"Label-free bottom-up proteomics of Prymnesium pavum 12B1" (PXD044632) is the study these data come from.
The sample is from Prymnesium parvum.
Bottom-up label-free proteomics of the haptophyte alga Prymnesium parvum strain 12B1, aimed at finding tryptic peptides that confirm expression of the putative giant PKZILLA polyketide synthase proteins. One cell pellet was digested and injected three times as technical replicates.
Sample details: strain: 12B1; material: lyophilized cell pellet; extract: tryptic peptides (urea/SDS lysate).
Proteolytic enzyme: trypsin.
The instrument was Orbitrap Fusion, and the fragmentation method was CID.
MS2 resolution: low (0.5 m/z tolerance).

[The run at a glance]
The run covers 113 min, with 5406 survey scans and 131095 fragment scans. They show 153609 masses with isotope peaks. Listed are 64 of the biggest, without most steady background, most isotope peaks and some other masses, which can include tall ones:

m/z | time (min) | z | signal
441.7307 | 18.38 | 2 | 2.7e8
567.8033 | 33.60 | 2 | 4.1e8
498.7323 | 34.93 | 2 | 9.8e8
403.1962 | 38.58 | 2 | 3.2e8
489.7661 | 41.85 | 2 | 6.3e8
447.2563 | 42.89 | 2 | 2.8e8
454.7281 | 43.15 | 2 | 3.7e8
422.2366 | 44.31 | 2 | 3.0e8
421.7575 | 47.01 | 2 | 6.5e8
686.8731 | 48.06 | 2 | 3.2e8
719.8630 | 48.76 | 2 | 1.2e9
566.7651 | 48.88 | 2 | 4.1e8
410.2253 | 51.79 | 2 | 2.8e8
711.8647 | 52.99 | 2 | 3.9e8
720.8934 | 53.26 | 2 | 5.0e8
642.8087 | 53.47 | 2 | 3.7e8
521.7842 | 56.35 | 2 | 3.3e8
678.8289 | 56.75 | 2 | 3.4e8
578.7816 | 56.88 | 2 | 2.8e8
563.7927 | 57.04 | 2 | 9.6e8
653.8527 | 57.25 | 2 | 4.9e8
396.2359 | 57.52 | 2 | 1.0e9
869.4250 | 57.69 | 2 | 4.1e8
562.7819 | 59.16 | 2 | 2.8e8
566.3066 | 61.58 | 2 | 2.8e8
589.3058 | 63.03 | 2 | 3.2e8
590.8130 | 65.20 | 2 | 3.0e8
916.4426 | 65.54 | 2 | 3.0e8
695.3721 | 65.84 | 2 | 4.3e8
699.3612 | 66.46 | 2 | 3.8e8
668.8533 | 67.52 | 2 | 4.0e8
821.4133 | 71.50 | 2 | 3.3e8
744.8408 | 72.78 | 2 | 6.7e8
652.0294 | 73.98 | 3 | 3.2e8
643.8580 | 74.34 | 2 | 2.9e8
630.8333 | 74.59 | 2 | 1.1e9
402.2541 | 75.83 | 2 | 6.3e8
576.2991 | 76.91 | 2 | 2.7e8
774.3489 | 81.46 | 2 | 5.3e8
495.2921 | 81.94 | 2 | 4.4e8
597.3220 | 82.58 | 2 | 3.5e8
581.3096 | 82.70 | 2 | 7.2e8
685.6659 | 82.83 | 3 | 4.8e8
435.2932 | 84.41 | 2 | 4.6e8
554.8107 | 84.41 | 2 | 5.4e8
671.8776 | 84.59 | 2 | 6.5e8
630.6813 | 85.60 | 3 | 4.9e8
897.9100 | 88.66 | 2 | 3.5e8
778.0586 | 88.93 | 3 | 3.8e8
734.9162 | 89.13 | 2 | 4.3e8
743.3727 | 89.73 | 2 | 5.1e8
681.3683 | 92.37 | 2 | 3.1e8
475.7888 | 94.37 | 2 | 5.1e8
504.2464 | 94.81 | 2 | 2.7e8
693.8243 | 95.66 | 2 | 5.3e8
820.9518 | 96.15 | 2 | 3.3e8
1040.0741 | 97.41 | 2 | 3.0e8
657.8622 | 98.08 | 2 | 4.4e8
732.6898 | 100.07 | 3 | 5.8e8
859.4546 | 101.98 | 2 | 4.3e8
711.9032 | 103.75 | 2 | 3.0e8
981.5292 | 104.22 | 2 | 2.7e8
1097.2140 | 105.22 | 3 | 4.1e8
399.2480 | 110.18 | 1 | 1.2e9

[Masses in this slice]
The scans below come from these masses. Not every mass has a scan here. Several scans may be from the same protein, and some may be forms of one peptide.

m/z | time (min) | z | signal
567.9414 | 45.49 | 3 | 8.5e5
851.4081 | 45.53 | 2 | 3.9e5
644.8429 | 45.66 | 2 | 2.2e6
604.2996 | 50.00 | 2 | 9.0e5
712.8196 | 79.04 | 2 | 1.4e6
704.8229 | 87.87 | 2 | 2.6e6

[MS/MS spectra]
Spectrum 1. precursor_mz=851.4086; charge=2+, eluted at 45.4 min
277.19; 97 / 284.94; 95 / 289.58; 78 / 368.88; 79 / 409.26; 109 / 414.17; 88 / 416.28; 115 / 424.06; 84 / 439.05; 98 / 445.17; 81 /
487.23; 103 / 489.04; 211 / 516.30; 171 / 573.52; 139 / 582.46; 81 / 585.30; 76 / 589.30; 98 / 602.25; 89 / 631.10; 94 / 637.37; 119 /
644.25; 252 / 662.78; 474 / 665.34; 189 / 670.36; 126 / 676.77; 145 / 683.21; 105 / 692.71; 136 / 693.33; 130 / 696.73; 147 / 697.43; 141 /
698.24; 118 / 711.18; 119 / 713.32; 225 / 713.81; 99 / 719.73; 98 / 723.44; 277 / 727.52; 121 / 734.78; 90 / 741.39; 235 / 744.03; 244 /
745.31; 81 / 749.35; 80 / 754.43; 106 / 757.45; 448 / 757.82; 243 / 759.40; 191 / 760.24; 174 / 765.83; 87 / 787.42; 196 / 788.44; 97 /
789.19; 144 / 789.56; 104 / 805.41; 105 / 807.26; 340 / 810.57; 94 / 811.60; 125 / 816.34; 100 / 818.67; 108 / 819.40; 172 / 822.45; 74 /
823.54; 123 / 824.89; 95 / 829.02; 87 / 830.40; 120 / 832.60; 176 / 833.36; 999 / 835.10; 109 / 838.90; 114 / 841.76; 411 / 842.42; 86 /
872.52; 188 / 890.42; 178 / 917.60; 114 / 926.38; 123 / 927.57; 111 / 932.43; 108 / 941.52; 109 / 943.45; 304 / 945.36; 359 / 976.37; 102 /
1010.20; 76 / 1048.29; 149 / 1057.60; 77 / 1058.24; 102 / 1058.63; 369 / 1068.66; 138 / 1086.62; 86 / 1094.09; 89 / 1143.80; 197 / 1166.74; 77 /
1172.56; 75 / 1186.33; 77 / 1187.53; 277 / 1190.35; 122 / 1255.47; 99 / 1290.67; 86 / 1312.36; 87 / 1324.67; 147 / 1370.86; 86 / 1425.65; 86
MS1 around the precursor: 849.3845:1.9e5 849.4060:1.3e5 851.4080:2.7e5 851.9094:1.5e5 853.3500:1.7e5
Suggested sequence: YLTHEDADLQAQAAR (prob. 0.99)
Source protein: Vacuolar protein 8 (AB1Y20_008379, A0AB34ISZ0)
Assignments:
ion	m/z
b(2)+	277.19
y(4)+	445.17
a(4)+	487.23
y(5)+	516.30
b(5)+ or y(6)+	644.25
y(12)++	662.78
b(6)-H2O+	741.39
y(7)+	757.45
b(6)+	759.40
b(7)+	830.40
parent-H2O++	842.42
y(8)+	872.52
y(9)+	943.45
b(8)+	945.36
y(10)+	1058.63
b(10)+	1186.33
y(11)+	1187.53
y(12)+	1324.67
y(13)+	1425.65

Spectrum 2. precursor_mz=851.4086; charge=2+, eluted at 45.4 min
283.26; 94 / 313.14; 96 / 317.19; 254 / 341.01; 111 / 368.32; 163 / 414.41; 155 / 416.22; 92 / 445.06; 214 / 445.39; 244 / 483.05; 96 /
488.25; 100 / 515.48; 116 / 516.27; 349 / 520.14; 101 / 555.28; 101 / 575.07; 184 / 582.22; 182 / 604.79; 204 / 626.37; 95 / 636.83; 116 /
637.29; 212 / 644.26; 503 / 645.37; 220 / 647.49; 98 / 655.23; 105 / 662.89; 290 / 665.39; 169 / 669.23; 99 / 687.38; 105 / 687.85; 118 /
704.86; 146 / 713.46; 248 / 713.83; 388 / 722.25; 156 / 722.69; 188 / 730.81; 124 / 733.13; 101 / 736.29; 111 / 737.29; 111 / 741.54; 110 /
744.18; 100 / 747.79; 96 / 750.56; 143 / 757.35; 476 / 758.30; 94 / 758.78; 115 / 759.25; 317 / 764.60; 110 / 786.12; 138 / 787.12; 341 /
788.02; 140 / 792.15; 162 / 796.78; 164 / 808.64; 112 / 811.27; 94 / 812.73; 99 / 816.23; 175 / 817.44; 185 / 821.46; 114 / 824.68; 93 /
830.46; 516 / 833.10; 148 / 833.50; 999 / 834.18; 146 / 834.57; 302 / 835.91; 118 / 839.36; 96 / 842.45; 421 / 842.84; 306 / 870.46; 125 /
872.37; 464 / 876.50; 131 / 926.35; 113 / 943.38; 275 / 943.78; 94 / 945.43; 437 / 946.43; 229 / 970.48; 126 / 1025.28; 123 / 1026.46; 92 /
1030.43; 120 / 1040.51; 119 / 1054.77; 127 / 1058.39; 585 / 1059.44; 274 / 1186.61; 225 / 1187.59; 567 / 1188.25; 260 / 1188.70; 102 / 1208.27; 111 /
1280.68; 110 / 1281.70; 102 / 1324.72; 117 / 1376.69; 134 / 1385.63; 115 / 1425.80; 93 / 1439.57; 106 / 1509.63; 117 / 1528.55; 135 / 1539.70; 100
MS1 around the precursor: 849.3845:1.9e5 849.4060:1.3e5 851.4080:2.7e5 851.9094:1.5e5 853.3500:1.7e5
Same precursor as scan 1 and at about the same time. The peaks in common include scan 1's y(4)+, y(5)+, y(7)+, y(8)+, y(9)+, y(11)+, y(12)+ and y(12)++.
Suggested sequence: YLTHEDADLQAQAAR (prob. 0.99)
Source protein: Vacuolar protein 8 (AB1Y20_008379, A0AB34ISZ0)
Assignments:
ion	m/z
y(3)+	317.19
y(4)+	445.06
y(5)+	516.27
y(6)-H2O+ or b(5)-H2O+	626.37
y(6)+ or b(5)+	644.26
y(12)++	662.89
y(13)++	713.83
y(7)+	757.35
y(7)+ 13C	758.30
b(6)+	759.25
b(7)+	830.46
parent-H2O++	842.45
y(8)+	872.37
y(9)+	943.38
b(8)+	945.43
b(8)+ 13C	946.43
y(10)-H2O+ or b(9)-H2O+	1040.51
y(10)+ or b(9)+	1058.39
b(10)+	1186.61
y(11)+	1187.59
y(12)+	1324.72
b(12)+	1385.63
b(13)-NH3+	1439.57
b(14)-H2O+	1509.63

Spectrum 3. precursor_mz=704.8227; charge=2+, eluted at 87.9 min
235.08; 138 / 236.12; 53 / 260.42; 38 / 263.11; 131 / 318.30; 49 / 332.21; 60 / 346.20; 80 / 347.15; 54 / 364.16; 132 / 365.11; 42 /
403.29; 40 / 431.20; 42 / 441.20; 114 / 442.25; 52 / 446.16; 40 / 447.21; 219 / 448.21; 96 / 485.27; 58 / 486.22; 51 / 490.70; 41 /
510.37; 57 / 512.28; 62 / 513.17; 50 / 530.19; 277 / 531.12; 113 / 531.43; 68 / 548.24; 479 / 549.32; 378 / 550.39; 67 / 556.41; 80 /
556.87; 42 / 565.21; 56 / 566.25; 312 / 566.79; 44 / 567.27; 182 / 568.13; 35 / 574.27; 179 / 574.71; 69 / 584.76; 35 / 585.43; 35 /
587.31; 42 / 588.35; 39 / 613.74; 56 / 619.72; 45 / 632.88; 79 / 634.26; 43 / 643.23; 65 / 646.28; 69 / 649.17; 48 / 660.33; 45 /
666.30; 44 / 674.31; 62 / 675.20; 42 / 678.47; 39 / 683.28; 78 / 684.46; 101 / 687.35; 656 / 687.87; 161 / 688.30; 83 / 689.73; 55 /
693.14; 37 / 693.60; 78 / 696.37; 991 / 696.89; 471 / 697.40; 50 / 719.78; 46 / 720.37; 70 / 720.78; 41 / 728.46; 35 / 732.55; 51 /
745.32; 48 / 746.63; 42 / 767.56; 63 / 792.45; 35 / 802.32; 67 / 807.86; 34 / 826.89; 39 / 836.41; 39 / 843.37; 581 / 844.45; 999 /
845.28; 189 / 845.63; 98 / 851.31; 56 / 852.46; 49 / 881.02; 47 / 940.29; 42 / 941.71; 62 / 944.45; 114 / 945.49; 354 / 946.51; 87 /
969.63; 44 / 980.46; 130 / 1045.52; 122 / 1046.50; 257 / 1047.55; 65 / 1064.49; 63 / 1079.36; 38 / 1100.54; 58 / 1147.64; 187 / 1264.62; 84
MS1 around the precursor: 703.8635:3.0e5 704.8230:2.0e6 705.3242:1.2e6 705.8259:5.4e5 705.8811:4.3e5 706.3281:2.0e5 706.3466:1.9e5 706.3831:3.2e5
Suggested sequence: DFTTTPTGFMYK (prob. 0.99)
Source protein: peptidylprolyl isomerase (AB1Y20_008187, A0AB34ITH6)
Assignments:
ion	m/z
a(2)+	235.08
b(2)+	263.11
b(3)-H2O+	346.20
b(3)+	364.16
b(3)+ 13C	365.11
y(3)+	441.20
b(4)-H2O+	447.21
b(5)-H2O+	548.24
b(5)+	566.25
y(10)++	574.27
y(7)+	843.37
y(8)+	944.45
y(9)+	1045.52

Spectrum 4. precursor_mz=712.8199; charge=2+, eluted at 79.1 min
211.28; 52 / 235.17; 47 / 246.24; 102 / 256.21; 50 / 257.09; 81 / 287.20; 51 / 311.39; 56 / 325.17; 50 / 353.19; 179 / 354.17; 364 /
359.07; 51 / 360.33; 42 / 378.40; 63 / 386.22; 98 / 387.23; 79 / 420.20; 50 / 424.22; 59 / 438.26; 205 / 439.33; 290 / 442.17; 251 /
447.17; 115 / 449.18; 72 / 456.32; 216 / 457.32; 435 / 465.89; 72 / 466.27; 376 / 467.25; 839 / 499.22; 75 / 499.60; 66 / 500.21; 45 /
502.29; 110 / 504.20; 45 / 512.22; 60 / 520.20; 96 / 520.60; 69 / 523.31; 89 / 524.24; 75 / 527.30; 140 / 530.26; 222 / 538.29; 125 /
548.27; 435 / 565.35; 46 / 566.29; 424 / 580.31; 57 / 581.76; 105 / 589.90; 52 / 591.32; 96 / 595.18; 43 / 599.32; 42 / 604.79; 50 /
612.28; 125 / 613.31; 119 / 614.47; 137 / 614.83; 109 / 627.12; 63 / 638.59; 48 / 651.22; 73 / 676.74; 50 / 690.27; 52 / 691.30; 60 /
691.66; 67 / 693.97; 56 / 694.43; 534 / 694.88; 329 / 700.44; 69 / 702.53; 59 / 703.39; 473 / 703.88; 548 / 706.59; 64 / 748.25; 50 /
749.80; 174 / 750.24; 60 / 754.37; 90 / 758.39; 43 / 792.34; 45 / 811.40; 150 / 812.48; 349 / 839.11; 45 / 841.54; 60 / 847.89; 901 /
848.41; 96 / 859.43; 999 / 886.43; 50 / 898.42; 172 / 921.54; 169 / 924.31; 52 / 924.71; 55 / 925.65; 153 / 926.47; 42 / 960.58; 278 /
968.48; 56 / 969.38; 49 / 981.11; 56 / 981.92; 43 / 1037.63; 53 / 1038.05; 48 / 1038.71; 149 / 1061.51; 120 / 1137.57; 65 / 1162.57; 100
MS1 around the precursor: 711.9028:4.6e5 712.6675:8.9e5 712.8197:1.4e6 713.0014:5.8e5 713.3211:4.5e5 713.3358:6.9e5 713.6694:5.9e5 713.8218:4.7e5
Relative to scan 3, this peptide measures about 15.99 Da heavier. The peaks in common include that scan's b(5)+. Shifted by that mass: that scan's y(3)+ to 457.32, y(7)+ to 859.43, y(8)+ to 960.58, y(9)+ to 1061.51.
Suggested sequence: DFTTTPTGFM[Oxidation]YK (prob. 0.90)
Source protein: peptidylprolyl isomerase (AB1Y20_008187, A0AB34ITH6)
Assignments:
ion	m/z
a(2)+	235.17
y(3)-H2O+	439.33
b(4)-H2O+	447.17
y(3)+	457.32
a(5)+	538.29
b(5)-H2O+	548.27
b(5)+	566.29
y(10)++	581.76
parent-H2O++	703.88
y(7)-H2O+	841.54
y(7)+	859.43
y(8)+	960.58
b(9)+	968.48
y(9)+	1061.51
y(10)+	1162.57

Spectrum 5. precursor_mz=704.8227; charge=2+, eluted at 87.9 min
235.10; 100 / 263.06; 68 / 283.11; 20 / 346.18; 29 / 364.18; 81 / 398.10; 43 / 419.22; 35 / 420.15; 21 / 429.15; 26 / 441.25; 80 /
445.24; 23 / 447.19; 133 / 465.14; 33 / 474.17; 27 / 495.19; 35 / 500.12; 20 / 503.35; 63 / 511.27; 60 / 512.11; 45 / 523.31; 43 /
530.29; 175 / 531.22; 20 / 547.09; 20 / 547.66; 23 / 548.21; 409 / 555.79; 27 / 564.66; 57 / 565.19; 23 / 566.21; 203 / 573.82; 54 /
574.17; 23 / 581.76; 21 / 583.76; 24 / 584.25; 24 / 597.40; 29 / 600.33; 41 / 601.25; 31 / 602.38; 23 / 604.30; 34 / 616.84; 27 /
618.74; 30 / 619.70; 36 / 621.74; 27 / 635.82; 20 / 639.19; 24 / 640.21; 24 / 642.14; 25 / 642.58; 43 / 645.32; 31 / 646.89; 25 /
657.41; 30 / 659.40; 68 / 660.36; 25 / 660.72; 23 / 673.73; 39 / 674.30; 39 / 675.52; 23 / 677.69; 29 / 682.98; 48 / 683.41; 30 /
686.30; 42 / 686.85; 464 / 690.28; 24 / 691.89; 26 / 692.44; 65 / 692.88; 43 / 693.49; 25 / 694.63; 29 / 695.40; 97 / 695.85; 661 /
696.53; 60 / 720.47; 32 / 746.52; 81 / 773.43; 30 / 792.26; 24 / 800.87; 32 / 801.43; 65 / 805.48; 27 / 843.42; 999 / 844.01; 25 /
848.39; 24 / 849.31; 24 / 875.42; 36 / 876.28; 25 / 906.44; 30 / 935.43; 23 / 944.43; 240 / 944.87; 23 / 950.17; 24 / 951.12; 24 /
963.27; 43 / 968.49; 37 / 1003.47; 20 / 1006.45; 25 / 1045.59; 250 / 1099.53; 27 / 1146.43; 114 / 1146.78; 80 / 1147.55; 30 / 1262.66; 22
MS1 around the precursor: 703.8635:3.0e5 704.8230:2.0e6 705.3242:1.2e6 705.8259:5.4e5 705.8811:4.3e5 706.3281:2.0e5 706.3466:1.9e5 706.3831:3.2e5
The same precursor as scan 3 and at about the same time. Shared peaks include scan 3's b(2)+, b(3)+, b(5)+, y(3)+, y(7)+, y(8)+ and y(9)+.
Suggested sequence: DFTTTPTGFMYK (prob. 0.99)
Source protein: peptidylprolyl isomerase (AB1Y20_008187, A0AB34ITH6)
Assignments:
ion	m/z
a(2)+	235.10
b(2)+	263.06
b(3)-H2O+	346.18
b(3)+	364.18
y(3)+	441.25
b(4)-H2O+	447.19
b(4)+	465.14
b(5)-H2O+	548.21
b(5)+	566.21
parent-H2O++	695.85
y(6)+	746.52
y(7)+	843.42
y(8)+	944.43
b(9)+	968.49
y(9)+	1045.59
b(10)+	1099.53
y(10)+	1146.43
b(11)+	1262.66

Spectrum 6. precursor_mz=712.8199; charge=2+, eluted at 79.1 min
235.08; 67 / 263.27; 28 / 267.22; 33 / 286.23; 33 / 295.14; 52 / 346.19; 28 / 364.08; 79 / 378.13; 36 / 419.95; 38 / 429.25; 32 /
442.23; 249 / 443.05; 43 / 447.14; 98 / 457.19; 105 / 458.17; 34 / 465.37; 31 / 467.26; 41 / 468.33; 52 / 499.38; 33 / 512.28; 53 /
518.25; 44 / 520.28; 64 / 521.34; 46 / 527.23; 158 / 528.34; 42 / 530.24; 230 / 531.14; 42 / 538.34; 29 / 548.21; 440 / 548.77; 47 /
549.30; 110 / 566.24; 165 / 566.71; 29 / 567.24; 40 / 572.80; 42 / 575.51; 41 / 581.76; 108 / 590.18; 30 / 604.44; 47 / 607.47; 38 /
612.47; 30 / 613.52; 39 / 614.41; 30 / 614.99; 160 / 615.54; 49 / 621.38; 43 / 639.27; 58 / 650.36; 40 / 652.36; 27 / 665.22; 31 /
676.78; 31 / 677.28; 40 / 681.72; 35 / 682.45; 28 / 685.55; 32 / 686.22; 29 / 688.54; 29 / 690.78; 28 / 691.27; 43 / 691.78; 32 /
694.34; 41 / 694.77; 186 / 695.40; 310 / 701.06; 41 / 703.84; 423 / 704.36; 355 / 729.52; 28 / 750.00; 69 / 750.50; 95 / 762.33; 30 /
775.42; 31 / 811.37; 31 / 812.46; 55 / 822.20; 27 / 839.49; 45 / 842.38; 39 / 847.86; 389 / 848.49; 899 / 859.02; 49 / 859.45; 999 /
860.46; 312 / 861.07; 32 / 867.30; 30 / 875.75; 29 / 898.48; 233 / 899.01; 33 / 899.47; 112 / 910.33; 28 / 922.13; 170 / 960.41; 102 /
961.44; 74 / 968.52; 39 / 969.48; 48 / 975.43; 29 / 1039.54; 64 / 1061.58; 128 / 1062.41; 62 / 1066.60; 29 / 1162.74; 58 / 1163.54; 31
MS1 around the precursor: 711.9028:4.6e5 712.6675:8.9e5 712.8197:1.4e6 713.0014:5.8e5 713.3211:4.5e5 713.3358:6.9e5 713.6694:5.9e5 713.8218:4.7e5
Same precursor as scan 4 and at about the same time. Shared peaks include scan 4's b(5)+, b(9)+, y(3)+, y(7)+, y(8)+, y(9)+ and y(10)++.
Suggested sequence: DFTTTPTGFM[Oxidation]YK (prob. 0.99)
Source protein: peptidylprolyl isomerase (AB1Y20_008187, A0AB34ITH6)
Assignments:
ion	m/z
a(2)+	235.08
b(3)-H2O+	346.19
b(3)+	364.08
b(4)-H2O+	447.14
y(3)+	457.19
y(3)+ 13C	458.17
a(5)+	538.34
b(5)-H2O+	548.21
b(5)+	566.24
y(10)++	581.76
parent-H2O++	703.84
y(6)+	762.33
y(7)-NH3+	842.38
y(7)+	859.45
y(7)+ 13C	860.46
y(8)+	960.41
y(8)+ 13C	961.44
b(9)+	968.52
y(9)+	1061.58
y(9)+ 13C	1062.41

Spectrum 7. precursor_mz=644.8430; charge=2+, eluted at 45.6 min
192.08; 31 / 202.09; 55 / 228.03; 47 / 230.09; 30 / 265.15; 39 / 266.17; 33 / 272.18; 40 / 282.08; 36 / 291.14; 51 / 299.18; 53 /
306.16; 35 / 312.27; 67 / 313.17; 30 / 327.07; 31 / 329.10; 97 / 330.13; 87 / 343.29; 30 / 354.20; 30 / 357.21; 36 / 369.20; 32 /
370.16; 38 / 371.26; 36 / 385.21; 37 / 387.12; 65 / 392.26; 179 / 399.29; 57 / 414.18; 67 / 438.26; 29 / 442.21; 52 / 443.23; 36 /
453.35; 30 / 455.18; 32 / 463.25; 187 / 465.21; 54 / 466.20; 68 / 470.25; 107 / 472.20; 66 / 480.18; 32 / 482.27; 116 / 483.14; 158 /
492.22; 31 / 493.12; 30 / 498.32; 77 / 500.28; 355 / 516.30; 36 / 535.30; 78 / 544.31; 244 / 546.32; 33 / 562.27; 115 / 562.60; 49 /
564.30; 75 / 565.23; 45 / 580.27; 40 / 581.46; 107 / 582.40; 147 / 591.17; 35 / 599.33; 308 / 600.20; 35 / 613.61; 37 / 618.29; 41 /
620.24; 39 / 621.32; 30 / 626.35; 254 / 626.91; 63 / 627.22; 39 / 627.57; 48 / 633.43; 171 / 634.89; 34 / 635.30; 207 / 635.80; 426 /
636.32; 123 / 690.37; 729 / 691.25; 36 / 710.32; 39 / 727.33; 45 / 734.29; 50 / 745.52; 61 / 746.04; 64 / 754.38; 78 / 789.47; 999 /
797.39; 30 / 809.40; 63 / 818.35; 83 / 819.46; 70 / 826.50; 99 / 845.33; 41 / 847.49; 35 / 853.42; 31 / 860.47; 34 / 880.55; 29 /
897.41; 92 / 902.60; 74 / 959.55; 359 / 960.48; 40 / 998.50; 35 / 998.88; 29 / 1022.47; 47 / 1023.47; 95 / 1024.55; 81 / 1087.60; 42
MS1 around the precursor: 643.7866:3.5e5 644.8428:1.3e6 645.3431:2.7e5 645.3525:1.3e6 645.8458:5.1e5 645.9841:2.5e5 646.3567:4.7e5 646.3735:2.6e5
Suggested sequence: SNQGIVGAVATSGK (prob. 0.99)
Source protein: Vacuolar protein 8 (AB1Y20_008379, A0AB34ISZ0)
Assignments:
ion	m/z
b(2)+	202.09
y(3)+	291.14
b(3)+	330.13
b(4)-H2O+	369.20
b(4)-NH3+	370.16
b(4)+	387.12
y(4)+	392.26
y(5)+	463.25
b(5)-H2O+	482.27
b(5)-NH3+	483.14
b(5)+	500.28
y(6)-H2O+ or y(12)++	544.31
y(6)+	562.27
b(6)-H2O+	581.46
b(6)-NH3+	582.40
b(6)+	599.33
b(6)+ 13C	600.20
y(7)+	633.43
parent-H2O++	635.80
y(8)+	690.37
y(8)+ 13C	691.25
b(8)-NH3+	710.32
b(8)+	727.33
y(9)+	789.47
b(9)-NH3+	809.40
b(9)+	826.50
b(10)-NH3+	880.55
b(10)+	897.41
y(10)+	902.60
y(11)+	959.55
y(11)+ 13C	960.48
b(11)+	998.50
y(12)+	1087.60

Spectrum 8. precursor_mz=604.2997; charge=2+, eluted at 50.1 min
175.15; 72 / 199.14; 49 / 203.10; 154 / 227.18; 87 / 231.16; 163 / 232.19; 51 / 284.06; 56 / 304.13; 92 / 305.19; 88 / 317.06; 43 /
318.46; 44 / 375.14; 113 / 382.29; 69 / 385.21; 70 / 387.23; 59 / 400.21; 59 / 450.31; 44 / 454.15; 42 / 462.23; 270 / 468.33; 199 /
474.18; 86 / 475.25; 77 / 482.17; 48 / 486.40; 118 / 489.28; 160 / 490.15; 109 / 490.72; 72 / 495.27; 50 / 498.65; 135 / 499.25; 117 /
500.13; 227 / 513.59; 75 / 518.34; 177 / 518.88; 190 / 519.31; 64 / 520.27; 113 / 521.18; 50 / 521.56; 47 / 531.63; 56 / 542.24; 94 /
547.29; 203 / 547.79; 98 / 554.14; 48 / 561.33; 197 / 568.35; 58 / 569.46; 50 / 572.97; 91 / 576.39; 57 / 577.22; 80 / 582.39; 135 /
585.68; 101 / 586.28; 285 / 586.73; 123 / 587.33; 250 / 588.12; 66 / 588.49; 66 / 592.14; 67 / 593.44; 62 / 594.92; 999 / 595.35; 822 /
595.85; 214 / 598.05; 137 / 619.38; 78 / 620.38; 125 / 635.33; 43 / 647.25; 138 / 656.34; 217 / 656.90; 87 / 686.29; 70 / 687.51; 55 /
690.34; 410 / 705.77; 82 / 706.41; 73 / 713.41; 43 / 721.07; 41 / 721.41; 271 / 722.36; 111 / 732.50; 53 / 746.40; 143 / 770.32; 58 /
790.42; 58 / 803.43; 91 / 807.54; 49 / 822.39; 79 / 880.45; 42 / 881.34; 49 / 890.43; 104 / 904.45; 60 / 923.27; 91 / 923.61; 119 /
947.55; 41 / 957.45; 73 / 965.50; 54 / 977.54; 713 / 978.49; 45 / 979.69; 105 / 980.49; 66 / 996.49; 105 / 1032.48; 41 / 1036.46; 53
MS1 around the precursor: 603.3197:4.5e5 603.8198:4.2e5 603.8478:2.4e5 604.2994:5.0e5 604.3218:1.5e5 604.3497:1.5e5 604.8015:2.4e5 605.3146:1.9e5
Suggested sequence: VMSSIEVSAER (prob. 0.99)
Source protein: Vacuolar protein 8 (AB1Y20_008379, A0AB34ISZ0)
Assignments:
ion	m/z
y(1)+	175.15
a(2)+	203.10
b(2)+	231.16
y(2)+	304.13
y(3)+	375.14
b(4)-H2O+	387.23
y(4)+	462.23
y(9)++	489.28
b(5)+	518.34
y(5)+	561.33
parent-H2O++	594.92
a(6)+	619.38
b(6)+	647.25
y(6)+	690.34
b(7)+	746.40
y(7)+	803.43
y(8)+	890.43
b(9)+	904.45
y(9)+	977.54
y(9)+ 13C	978.49

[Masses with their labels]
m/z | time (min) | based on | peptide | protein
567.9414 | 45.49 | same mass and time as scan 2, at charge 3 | YLTHEDADLQAQAAR | Vacuolar protein 8 (A0AB34ISZ0)
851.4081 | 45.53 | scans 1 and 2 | YLTHEDADLQAQAAR | Vacuolar protein 8 (A0AB34ISZ0)
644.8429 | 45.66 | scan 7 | SNQGIVGAVATSGK | Vacuolar protein 8 (A0AB34ISZ0)
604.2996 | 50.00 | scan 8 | VMSSIEVSAER | Vacuolar protein 8 (A0AB34ISZ0)
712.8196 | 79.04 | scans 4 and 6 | DFTTTPTGFM[Oxidation]YK | peptidylprolyl isomerase (A0AB34ITH6)
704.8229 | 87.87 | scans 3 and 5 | DFTTTPTGFMYK | peptidylprolyl isomerase (A0AB34ITH6)

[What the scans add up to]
- Scans 1, 2, 7 and 8: 3 peptides of Vacuolar protein 8 (AB1Y20_008379, A0AB34ISZ0). These scans cover residues 261-271, 516-529 and 769-783 of its 1142 residues.